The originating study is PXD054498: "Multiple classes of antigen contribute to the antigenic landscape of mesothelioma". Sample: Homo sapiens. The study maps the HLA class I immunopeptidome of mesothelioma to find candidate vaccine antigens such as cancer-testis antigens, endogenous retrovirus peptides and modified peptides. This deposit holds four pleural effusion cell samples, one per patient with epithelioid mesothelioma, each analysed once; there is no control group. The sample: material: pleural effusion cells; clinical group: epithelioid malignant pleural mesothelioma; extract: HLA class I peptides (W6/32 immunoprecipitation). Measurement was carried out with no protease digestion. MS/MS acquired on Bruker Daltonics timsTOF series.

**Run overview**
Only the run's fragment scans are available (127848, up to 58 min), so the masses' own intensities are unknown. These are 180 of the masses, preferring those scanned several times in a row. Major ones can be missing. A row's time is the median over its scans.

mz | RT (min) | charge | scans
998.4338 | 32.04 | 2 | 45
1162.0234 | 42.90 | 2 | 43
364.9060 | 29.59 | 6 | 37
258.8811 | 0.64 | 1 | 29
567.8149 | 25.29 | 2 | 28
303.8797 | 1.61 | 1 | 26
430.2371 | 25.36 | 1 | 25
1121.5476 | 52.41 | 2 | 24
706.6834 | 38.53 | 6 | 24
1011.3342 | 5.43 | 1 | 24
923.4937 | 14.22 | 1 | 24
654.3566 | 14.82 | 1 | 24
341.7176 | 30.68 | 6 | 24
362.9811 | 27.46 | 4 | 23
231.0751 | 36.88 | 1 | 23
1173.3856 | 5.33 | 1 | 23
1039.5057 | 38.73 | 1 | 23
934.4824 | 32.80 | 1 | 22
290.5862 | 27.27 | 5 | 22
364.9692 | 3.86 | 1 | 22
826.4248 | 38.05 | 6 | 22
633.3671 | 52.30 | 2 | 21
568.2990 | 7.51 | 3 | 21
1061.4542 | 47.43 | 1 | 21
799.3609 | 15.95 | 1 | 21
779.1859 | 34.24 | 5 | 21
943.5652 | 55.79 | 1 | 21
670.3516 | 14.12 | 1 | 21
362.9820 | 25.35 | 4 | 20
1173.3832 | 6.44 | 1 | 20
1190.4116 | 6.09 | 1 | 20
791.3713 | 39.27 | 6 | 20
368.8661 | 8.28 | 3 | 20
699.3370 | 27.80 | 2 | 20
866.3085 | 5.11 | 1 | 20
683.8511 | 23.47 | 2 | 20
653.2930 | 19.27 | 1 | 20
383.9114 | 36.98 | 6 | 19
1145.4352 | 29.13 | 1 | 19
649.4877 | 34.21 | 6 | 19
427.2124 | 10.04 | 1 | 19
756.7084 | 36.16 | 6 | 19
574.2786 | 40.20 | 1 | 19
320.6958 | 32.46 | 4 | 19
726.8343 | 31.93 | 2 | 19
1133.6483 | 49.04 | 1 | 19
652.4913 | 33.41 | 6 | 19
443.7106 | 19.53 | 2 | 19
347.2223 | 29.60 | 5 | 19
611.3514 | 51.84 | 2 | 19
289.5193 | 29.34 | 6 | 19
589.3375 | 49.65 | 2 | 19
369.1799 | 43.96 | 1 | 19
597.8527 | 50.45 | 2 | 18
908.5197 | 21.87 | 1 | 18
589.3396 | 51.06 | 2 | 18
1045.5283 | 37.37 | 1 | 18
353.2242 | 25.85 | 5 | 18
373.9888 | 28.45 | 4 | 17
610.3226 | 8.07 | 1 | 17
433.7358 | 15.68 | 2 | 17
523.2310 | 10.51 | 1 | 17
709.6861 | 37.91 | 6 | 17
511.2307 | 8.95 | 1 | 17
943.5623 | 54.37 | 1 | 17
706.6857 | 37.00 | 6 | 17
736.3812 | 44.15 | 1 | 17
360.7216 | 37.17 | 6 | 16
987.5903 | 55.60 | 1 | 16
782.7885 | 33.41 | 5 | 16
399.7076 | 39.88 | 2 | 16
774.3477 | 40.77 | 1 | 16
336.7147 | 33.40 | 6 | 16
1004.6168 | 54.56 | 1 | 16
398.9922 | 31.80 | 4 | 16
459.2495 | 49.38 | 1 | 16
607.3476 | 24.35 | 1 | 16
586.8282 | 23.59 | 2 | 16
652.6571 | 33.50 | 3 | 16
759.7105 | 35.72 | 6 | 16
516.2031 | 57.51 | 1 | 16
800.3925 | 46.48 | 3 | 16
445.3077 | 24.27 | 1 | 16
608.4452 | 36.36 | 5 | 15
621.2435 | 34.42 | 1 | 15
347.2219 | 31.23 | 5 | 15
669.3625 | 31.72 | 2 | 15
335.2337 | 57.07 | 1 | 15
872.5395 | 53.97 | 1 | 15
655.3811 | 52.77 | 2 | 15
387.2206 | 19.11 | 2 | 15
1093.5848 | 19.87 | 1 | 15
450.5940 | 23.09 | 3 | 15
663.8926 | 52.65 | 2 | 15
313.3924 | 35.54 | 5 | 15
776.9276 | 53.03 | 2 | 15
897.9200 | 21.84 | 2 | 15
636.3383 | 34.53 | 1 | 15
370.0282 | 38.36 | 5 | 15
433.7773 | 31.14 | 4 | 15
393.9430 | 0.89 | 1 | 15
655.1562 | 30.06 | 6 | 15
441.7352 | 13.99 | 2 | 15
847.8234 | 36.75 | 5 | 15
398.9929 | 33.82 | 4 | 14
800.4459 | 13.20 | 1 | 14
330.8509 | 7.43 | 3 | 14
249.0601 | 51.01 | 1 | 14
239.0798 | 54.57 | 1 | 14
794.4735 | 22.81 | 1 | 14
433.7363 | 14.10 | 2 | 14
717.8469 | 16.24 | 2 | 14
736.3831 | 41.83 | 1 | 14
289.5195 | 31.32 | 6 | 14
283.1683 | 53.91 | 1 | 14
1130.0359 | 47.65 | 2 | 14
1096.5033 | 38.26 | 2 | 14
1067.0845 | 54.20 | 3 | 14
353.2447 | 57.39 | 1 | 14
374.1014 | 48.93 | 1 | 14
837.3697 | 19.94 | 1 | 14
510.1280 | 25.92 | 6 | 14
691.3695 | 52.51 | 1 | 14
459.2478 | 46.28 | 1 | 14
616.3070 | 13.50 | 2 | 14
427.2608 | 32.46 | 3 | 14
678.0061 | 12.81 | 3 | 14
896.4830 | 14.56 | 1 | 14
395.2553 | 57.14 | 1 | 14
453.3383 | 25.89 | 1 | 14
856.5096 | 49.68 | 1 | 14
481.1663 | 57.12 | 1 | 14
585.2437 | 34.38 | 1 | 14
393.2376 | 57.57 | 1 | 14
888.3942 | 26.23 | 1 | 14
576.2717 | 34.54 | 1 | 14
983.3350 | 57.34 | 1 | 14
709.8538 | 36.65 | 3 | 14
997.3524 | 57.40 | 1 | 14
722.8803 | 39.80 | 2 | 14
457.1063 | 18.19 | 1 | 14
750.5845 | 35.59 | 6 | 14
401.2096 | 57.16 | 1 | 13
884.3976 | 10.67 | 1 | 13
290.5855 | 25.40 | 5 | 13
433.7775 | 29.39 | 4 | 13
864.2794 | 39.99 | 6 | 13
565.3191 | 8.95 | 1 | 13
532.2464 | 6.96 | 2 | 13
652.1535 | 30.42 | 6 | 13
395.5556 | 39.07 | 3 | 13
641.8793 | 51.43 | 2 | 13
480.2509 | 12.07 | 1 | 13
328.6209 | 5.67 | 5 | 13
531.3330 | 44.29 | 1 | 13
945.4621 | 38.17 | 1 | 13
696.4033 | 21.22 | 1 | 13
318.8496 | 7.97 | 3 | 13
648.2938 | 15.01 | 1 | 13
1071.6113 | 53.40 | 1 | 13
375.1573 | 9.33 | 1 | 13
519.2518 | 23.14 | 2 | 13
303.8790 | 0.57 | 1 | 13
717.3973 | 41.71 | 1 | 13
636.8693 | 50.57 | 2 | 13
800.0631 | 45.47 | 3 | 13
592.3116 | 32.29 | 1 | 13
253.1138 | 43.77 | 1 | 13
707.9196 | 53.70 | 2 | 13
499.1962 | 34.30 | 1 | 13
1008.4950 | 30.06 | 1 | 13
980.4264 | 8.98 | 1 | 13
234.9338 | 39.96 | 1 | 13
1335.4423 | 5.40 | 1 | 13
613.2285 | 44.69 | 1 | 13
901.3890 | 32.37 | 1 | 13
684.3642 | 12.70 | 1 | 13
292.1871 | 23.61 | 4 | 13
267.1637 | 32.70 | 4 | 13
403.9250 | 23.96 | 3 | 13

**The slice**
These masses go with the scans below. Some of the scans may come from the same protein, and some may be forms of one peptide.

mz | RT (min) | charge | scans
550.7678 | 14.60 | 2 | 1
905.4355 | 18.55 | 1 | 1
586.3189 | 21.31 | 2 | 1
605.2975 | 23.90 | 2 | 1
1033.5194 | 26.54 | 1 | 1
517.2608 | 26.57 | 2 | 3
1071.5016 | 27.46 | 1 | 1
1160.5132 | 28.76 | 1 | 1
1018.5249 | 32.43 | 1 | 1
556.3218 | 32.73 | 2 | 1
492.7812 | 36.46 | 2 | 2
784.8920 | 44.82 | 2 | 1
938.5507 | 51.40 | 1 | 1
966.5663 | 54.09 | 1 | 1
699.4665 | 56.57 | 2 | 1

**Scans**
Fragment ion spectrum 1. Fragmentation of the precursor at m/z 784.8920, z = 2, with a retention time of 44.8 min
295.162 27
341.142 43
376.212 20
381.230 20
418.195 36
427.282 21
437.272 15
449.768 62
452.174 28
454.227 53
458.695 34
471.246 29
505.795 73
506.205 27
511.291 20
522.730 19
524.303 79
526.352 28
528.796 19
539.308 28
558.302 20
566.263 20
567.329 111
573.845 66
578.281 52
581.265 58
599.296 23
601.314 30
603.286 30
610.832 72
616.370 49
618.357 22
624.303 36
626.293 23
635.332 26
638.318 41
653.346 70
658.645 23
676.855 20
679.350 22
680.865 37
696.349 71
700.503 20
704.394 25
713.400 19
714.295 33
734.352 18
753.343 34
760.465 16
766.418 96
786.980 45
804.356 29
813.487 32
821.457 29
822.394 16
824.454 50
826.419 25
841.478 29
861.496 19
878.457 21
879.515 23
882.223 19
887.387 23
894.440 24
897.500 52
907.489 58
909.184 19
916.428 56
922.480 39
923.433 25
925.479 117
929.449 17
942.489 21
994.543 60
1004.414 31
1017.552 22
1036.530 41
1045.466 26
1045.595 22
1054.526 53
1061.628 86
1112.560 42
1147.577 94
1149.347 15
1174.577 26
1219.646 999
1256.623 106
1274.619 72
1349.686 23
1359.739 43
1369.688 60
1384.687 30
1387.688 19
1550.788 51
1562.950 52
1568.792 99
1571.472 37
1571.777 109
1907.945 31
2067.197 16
Match: GYEPQDLIEKTLY
Estimated probability: 0.99
Annotated peaks: y2 = 295.162 | PQD internal = 341.142 | PQDL internal = 454.227 | DLIE internal = 471.246 | y4 = 524.303 | b10-H2O++ = 578.281 | y10-H2O++ = 601.314 | y5-H2O = 635.332 | y5 = 653.346 | PQDLIE internal = 696.349 | y6 = 766.418 | y7-H2O = 861.496 | y7 = 879.515 | b8 = 916.428 | y8 = 994.543 | b9 = 1045.466 | y10 = 1219.646 | b11-H2O = 1256.623 | b11 = 1274.619 | b12-H2O = 1369.688 | b12 = 1387.688

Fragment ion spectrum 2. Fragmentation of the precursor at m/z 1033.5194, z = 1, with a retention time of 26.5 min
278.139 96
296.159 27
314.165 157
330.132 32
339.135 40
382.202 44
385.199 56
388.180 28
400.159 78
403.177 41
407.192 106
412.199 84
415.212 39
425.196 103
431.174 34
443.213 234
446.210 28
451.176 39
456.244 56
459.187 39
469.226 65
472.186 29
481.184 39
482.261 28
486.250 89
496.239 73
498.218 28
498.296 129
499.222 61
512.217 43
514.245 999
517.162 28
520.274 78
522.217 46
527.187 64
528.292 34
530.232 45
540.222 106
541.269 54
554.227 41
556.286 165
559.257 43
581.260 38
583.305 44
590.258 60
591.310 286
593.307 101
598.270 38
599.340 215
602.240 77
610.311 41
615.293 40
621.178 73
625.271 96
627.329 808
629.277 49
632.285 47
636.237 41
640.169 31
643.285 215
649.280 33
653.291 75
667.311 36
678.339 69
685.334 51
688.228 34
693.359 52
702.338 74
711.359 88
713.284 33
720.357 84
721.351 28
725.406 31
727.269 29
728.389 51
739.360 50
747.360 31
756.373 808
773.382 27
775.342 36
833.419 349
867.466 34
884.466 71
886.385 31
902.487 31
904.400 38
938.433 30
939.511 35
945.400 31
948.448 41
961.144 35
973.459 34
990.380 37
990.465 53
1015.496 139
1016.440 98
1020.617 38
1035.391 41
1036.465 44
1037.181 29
Match: AEIEALEKM
Estimated probability: 0.99
Annotated peaks: b3 = 314.165 | y3 = 407.192 | a4 = 415.212 | b4-H2O = 425.196 | b4 = 443.213 | a5 = 486.250 | b5-H2O = 496.239 | b5 = 514.245 | y4 = 520.274 | y5 = 591.310 | a6 = 599.340 | b6 = 627.329 | y6-H2O = 702.338 | y6 = 720.357 | y6 isotope = 721.351 | b7 = 756.373 | b8 = 884.466 | precursor-H2O = 1015.496

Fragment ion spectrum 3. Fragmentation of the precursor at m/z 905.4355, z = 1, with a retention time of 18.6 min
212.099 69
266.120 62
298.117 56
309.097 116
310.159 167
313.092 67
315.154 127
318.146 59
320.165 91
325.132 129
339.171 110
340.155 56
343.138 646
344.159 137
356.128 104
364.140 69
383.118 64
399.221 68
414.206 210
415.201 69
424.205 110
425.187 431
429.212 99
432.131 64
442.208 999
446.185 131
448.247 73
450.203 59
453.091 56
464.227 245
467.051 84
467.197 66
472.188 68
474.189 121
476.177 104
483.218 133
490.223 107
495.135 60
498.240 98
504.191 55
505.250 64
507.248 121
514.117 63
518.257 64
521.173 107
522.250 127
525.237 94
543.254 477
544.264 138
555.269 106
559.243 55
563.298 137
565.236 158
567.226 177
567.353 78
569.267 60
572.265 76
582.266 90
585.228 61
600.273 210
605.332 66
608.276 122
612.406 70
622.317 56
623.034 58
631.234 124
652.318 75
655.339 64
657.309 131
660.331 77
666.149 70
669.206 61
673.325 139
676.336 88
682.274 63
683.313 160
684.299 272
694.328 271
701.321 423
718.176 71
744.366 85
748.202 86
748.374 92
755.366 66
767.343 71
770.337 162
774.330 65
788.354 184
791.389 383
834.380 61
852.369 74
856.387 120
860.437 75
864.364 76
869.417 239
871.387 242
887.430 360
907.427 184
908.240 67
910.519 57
Match: NPMVTGTSV
Estimated probability: 0.99
Annotated peaks: b2 = 212.099 | b3 = 343.138 | a4 = 414.206 | b4-NH3 = 425.187 | PMVT internal = 429.212 | b4 = 442.208 | y5 = 464.227 | b5-H2O = 525.237 | b5 = 543.254 | b5 isotope = 544.264 | y6 = 563.298 | b6-H2O = 582.266 | b6 = 600.273 | a7 = 673.325 | y7-H2O = 676.336 | b7-H2O = 683.313 | b7-NH3 = 684.299 | y7 = 694.328 | b7 = 701.321 | b8-H2O = 770.337 | b8 = 788.354 | y8 = 791.389 | precursor-H2O = 887.430

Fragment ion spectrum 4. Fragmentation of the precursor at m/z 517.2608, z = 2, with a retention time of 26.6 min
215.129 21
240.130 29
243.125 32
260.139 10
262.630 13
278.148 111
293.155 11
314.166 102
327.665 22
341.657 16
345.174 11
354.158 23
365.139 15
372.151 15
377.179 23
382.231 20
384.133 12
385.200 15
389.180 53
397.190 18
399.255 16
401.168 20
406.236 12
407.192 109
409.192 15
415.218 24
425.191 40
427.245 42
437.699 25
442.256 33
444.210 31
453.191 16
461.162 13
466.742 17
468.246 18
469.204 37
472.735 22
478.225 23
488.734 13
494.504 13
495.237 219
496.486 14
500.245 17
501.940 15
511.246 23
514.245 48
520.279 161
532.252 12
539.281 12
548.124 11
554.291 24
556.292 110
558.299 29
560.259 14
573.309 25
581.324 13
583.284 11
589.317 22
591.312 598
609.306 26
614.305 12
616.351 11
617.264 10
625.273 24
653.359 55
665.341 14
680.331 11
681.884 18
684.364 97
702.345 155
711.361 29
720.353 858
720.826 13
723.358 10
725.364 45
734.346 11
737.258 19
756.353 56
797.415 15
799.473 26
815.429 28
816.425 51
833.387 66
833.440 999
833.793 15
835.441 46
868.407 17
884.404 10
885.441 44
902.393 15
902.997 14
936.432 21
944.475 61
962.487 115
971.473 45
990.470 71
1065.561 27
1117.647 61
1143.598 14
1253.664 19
The same neutral mass as scan 2, at another charge and at about the same time. Recurring here: that scan's b3, b5, y3, y4, y5 and y6.
Match: AEIEALEKM
Estimated probability: 0.99
Annotated peaks: y2-H2O = 260.139 | y2 = 278.148 | b3 = 314.166 | y3-H2O = 389.180 | y3 = 407.192 | b4-H2O = 425.191 | IEAL internal = 427.245 | ALEK internal = 442.256 | y8-H2O++ = 472.735 | b5 = 514.245 | y4 = 520.279 | y5-H2O = 573.309 | y5 = 591.312 | b6-H2O = 609.306 | y6-H2O = 702.345 | y6 = 720.353 | b7 = 756.353 | y7-H2O = 815.429 | y7-NH3 = 816.425 | y7 = 833.440 | y8-H2O = 944.475 | y8 = 962.487

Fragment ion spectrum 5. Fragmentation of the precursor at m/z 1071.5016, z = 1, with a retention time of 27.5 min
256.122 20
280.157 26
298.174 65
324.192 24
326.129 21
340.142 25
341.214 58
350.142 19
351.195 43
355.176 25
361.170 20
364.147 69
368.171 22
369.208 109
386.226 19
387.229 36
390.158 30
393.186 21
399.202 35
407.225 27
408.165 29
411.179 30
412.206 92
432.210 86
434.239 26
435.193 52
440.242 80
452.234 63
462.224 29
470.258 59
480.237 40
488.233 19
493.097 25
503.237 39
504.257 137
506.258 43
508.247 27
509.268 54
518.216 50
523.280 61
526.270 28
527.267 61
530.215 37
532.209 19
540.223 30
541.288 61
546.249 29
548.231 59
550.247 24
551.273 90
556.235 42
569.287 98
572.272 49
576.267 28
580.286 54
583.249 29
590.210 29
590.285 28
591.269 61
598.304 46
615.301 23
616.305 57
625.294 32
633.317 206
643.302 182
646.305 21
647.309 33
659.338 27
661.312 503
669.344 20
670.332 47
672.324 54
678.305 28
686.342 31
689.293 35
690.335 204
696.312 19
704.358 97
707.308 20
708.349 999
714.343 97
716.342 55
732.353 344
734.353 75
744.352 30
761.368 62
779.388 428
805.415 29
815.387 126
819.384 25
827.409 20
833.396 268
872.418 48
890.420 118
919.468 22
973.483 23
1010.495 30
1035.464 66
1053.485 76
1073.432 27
Match: YEAPSLATGY
Estimated probability: 0.99
Annotated peaks: APS internal = 256.122 | PSL internal = 298.174 | y3 = 340.142 | b3 = 364.147 | APSL internal = 369.208 | y4 = 411.179 | PSLAT internal = 470.258 | y5-H2O = 506.258 | b5-H2O = 530.215 | b5 = 548.231 | a6 = 633.317 | b6-H2O = 643.302 | b6 = 661.312 | y7-H2O = 690.335 | a7 = 704.358 | y7 = 708.349 | b7-H2O = 714.343 | b7 = 732.353 | y8-H2O = 761.368 | y8 = 779.388 | b8-H2O = 815.387 | b8 = 833.396 | b9-H2O = 872.418 | b9 = 890.420 | precursor-H2O = 1053.485

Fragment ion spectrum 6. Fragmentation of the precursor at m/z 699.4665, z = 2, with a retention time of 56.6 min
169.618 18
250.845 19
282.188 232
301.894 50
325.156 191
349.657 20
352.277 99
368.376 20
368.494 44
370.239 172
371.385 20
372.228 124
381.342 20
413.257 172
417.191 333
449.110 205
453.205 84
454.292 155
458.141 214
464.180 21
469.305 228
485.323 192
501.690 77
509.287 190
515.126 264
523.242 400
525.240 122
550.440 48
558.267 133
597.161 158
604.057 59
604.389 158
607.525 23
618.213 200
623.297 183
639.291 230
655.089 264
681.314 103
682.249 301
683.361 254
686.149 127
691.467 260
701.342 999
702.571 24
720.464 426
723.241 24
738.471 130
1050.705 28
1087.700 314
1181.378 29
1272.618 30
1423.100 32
Match: no reliable match

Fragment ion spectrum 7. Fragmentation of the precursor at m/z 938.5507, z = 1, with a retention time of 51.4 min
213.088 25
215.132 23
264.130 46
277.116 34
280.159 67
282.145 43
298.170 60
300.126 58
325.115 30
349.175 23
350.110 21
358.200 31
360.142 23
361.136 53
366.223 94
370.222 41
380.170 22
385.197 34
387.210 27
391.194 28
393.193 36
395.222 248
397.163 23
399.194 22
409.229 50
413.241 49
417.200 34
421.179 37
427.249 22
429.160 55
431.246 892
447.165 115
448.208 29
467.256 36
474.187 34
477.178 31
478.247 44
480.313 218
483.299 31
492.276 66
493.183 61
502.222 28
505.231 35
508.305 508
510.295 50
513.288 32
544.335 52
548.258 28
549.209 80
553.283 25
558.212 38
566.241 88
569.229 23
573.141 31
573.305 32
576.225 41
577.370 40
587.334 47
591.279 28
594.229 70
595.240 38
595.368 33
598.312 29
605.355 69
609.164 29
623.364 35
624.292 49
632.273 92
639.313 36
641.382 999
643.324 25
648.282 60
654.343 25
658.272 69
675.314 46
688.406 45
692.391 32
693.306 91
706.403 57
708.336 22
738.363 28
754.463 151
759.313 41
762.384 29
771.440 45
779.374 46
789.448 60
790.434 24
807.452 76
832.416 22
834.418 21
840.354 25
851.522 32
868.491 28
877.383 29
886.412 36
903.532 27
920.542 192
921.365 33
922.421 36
Match: SPLPLPTTL
Estimated probability: 0.99
Annotated peaks: b3 = 298.170 | b4 = 395.222 | y4-H2O = 413.241 | y4 = 431.246 | a5 = 480.313 | b5 = 508.305 | y5 = 544.335 | a6 = 577.370 | b6-H2O = 587.334 | b6 = 605.355 | y6-H2O = 623.364 | y6 = 641.382 | b7-H2O = 688.406 | b7 = 706.403 | y7 = 754.463 | b8-H2O = 789.448 | b8 = 807.452 | y8 = 851.522 | precursor-H2O = 920.542

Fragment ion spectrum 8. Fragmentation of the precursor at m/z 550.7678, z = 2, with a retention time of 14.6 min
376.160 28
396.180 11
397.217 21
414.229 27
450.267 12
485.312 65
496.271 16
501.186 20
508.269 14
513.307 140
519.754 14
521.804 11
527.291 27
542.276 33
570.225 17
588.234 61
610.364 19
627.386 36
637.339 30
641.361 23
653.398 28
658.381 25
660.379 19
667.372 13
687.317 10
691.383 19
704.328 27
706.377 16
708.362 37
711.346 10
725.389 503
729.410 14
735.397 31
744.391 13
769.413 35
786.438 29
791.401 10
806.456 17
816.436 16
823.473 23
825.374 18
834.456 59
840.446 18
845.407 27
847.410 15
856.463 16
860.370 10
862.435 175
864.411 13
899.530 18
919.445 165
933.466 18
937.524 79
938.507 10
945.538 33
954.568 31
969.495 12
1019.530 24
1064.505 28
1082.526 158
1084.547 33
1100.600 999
Match: RGISVPDHGY
Estimated probability: 0.90
Annotated peaks: y3 = 376.160 | b4-NH3 = 397.217 | b4 = 414.229 | a5 = 485.312 | b5-NH3 = 496.271 | b5 = 513.307 | precursor-NH3++ = 542.276 | y5-H2O = 570.225 | y5 = 588.234 | b6 = 610.364 | y6 = 687.317 | b7-NH3 = 708.362 | b7 = 725.389 | a8 = 834.456 | b8-NH3 = 845.407 | b8 = 862.435 | b9 = 919.445

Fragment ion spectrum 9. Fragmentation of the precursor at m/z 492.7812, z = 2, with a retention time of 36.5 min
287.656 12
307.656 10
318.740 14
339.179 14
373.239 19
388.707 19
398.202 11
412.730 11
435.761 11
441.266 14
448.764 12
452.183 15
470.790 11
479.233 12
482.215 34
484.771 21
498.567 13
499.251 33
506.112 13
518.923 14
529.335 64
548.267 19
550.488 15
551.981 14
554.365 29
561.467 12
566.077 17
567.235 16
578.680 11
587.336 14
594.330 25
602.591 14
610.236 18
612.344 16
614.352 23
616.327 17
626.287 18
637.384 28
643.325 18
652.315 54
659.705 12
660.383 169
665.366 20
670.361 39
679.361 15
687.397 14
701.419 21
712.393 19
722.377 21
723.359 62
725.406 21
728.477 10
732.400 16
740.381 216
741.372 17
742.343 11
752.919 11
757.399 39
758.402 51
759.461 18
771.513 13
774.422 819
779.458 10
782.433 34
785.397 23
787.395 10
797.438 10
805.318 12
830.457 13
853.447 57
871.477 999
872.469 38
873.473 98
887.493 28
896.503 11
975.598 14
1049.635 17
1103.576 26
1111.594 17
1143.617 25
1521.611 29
Match: LPNMRIGAL
Estimated probability: 0.99
Annotated peaks: y4 = 373.239 | y5 = 529.335 | b5-H2O = 594.330 | b5 = 612.344 | y6 = 660.383 | b6 = 725.406 | y7-NH3 = 757.399 | y7 = 774.422 | b7 = 782.433 | b8 = 853.447 | y8 = 871.477 | y8 isotope = 872.469

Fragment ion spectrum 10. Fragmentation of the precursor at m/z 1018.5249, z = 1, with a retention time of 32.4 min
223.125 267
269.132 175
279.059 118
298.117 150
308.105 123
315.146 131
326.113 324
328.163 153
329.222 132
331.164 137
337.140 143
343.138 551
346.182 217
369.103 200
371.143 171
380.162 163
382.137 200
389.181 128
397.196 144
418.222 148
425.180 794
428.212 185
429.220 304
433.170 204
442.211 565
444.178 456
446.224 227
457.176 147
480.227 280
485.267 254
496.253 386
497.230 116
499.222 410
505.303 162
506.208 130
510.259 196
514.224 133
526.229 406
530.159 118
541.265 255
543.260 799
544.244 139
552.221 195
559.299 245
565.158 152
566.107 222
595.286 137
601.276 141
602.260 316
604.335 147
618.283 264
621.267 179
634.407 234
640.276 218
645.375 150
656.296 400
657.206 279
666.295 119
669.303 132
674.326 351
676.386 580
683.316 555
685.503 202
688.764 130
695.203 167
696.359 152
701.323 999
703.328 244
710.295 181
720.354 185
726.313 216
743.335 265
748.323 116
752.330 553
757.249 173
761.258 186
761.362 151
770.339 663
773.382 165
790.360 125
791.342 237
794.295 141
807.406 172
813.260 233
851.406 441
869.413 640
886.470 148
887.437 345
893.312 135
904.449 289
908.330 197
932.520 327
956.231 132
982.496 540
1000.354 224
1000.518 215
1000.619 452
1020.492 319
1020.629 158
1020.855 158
Compared with scan 3, this peptide measures about 113.09 Da heavier. Shared peaks include scan 3's b3, b4, b5 and b7. Moved by the same mass: that scan's y6 to 676.386 (y7 here), y7 to 807.406 (y8 here).
Match: NPMVTGTSVL
Estimated probability: 0.99
Annotated peaks: a3 = 315.146 | PMV internal = 328.163 | b3 = 343.138 | MVTG internal = 389.181 | PMVT internal = 429.220 | b4 = 442.211 | b5-NH3 = 526.229 | b5 = 543.260 | y6-H2O = 559.299 | y7 = 676.386 | b7-H2O = 683.316 | b7 = 701.323 | b8-H2O = 770.339 | y8 = 807.406 | b9-H2O = 869.413 | y9-H2O = 886.470 | b9 = 887.437 | y9 = 904.449 | precursor-H2O = 1000.518

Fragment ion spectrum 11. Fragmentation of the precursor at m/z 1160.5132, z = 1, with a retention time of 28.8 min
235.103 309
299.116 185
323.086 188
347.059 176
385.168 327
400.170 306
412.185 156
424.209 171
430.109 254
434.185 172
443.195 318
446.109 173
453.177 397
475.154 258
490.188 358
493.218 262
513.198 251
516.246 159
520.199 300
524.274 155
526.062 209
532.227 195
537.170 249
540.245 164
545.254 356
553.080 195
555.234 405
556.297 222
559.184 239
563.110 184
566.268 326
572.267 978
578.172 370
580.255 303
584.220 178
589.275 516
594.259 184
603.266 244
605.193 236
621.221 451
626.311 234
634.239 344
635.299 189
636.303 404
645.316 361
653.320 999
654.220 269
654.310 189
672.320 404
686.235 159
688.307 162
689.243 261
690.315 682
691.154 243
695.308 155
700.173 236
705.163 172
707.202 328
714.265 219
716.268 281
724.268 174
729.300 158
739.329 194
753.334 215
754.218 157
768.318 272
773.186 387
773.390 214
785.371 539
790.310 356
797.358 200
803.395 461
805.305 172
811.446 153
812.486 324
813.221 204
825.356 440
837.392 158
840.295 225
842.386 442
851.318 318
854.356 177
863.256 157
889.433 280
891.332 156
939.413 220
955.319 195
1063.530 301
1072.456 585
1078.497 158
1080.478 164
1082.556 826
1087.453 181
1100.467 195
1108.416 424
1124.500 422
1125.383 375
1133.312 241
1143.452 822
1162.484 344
Match: NENLTVNGGGW
Estimated probability: 0.99
Annotated peaks: y5 = 490.188 | b5-NH3 = 555.234 | b5 = 572.267 | y6 = 589.275 | b6-H2O = 653.320 | b6-NH3 = 654.310 | y7-H2O = 672.320 | y7 = 690.315 | b7-NH3 = 768.318 | b7 = 785.371 | y8 = 803.395 | b8-NH3 = 825.356 | b8 = 842.386 | b10-NH3 = 939.413 | precursor-NH3 = 1143.452

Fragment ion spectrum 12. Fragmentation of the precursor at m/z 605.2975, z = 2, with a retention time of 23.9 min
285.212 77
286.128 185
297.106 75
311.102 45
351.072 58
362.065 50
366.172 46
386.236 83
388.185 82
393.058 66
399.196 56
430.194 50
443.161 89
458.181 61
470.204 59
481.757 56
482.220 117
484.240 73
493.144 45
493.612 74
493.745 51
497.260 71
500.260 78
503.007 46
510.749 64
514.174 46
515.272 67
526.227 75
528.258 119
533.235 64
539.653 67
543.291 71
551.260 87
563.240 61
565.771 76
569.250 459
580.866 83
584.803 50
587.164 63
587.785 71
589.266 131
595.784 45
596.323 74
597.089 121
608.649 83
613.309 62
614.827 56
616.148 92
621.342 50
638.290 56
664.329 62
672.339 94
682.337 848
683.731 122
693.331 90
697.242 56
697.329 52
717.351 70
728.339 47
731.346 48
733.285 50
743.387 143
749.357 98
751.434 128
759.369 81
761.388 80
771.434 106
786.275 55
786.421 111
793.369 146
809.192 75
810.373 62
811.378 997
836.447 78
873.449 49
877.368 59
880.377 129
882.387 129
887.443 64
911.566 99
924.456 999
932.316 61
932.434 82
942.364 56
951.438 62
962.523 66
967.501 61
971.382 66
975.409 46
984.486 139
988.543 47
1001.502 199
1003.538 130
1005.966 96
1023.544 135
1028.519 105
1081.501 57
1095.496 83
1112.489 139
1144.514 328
Match: GEVLEISGKDY
Estimated probability: 0.99
Annotated peaks: y2 = 297.106 | ISGK internal = 386.236 | SGKD internal = 388.185 | y4 = 482.220 | a5 = 500.260 | b5 = 528.258 | y5 = 569.250 | y6-H2O = 664.329 | y6 = 682.337 | y7-H2O = 793.369 | y7 = 811.378 | y8 = 924.456 | b10 = 1028.519

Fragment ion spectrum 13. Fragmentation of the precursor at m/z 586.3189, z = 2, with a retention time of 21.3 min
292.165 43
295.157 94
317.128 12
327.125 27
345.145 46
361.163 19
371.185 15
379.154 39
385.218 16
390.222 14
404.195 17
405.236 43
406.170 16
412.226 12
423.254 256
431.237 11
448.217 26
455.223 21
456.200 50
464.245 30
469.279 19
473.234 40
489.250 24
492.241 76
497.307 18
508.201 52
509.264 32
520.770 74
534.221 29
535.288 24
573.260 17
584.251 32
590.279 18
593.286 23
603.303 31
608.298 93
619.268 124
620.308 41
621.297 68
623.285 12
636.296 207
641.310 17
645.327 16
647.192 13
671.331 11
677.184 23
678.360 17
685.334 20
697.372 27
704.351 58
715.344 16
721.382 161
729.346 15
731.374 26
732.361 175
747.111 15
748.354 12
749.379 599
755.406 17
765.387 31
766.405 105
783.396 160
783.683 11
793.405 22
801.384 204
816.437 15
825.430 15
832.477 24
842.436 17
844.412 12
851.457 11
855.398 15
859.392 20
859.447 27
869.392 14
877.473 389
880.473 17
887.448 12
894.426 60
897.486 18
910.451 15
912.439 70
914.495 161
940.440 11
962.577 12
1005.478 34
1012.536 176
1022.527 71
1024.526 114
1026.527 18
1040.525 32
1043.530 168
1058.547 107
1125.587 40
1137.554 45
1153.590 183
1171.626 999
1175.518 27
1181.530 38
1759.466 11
Match: KESQYIKYL
Estimated probability: 0.99
Annotated peaks: y2 = 295.157 | SQY internal = 379.154 | y3 = 423.254 | b4-H2O = 455.223 | b4-NH3 = 456.200 | b4 = 473.234 | SQYI internal = 492.241 | ESQY internal = 508.201 | b8++ = 520.770 | a5 = 608.298 | b5-NH3 = 619.268 | b5 = 636.296 | a6 = 721.382 | b6-H2O = 731.374 | b6-NH3 = 732.361 | b6 = 749.379 | b7-H2O = 859.447 | b7 = 877.473 | y7 = 914.495 | a8 = 1012.536 | b8-H2O = 1022.527 | y8-NH3 = 1026.527 | b8 = 1040.525 | y8 = 1043.530 | precursor = 1171.626

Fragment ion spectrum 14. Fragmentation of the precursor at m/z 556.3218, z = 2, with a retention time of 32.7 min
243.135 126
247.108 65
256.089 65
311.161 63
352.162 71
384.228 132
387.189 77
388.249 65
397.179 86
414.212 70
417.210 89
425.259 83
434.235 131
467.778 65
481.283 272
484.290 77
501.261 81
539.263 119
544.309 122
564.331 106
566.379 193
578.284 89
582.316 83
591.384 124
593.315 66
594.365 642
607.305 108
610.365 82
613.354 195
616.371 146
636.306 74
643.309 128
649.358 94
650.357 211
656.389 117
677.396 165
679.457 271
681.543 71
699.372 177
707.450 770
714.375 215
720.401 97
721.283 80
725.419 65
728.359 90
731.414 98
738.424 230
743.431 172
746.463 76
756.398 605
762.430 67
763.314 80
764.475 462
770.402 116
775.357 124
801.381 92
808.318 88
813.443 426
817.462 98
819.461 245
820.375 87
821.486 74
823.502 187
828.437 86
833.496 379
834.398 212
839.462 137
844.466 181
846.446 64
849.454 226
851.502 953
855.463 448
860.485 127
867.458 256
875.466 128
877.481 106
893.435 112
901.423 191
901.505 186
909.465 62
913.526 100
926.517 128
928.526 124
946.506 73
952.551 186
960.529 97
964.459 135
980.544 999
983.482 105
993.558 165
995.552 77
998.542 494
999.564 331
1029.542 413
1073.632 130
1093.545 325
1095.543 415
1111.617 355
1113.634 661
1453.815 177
Match: IPRNLIGSEL
Estimated probability: 0.99
Annotated peaks: y2-H2O = 243.135 | RNL internal = 384.228 | y4-H2O = 387.189 | b4 = 481.283 | a5 = 566.379 | b5 = 594.365 | y6-H2O = 613.354 | a6 = 679.457 | b6 = 707.450 | b7-H2O = 746.463 | b7 = 764.475 | a8 = 823.502 | b8-H2O = 833.496 | b8 = 851.502 | y8 = 901.505 | a9 = 952.551 | b9 = 980.544 | y9 = 998.542

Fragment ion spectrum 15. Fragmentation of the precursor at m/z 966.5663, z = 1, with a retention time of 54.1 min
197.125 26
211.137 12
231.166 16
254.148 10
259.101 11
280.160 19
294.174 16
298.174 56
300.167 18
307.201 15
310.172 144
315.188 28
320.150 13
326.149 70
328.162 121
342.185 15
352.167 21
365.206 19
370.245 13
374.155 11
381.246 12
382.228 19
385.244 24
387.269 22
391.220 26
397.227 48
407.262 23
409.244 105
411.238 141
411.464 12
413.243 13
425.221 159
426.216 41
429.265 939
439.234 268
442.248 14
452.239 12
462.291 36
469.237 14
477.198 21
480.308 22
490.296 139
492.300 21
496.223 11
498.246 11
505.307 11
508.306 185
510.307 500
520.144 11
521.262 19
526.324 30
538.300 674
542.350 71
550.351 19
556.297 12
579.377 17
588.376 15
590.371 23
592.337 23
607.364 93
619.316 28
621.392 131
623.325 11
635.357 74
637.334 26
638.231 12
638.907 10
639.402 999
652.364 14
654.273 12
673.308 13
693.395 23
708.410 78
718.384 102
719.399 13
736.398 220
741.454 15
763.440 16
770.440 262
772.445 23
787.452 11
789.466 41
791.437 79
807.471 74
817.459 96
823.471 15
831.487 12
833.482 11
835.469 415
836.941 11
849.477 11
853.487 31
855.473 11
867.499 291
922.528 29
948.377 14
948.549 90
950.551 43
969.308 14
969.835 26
Match: VPMPLPTVL
Estimated probability: 0.99
Annotated peaks: b2 = 197.125 | y2 = 231.166 | PTV-H2O internal = 280.160 | PTV internal = 298.174 | a3 = 300.167 | PMP internal = 326.149 | b3 = 328.162 | MPL internal = 342.185 | a4 = 397.227 | PLPT internal = 409.244 | b4 = 425.221 | y4 = 429.265 | PMPL internal = 439.234 | PLPTV internal = 508.306 | a5 = 510.307 | b5 = 538.300 | y5 = 542.350 | a6 = 607.364 | y6-H2O = 621.392 | b6 = 635.357 | PMPLPT internal = 637.334 | y6 = 639.402 | a7 = 708.410 | b7-H2O = 718.384 | b7-H2O isotope = 719.399 | b7 = 736.398 | y7 = 770.440 | a8 = 807.471 | b8-H2O = 817.459 | b8 = 835.469 | y8-H2O = 849.477 | y8 = 867.499 | precursor-H2O = 948.549

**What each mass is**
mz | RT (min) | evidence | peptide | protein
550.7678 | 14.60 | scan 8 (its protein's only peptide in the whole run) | RGISVPDHGY | FZD1 (rests on one peptide)
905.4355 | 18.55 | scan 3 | NPMVTGTSV | PSMB4
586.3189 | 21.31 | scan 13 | KESQYIKYL | APBB1IP
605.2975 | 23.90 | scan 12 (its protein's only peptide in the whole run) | GEVLEISGKDY | PDCL3 (rests on one peptide)
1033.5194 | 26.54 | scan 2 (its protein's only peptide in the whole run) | AEIEALEKM | RIOK3 (rests on one peptide)
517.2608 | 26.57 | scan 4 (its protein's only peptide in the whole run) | AEIEALEKM | RIOK3 (rests on one peptide)
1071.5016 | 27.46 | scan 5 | YEAPSLATGY | PSMB4
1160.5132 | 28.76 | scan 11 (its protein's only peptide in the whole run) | NENLTVNGGGW | MTDH (rests on one peptide)
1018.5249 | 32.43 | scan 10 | NPMVTGTSVL | PSMB4
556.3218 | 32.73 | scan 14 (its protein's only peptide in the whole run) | IPRNLIGSEL | NYNRIN (rests on one peptide)
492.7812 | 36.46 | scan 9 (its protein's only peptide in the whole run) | LPNMRIGAL | JAK2 (rests on one peptide)
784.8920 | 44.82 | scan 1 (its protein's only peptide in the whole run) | GYEPQDLIEKTLY | SIM1 (or a close relative) (rests on one peptide)
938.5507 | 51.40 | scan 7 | SPLPLPTTL | DMXL2
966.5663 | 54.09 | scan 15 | VPMPLPTVL | DMXL2
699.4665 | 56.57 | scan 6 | not assigned | -

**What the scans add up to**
- Scans 3, 5 and 10: 3 peptides of Proteasome subunit beta type-4 (PSMB4, P28070). These scans cover residues 48-57 and 177-186 of its 264 residues.
- Scans 7 and 15: 2 peptides of DmX-like protein 2 (DMXL2, Q8TDJ6). These scans cover residues 482-490 and 2197-2205 of its 3036 residues.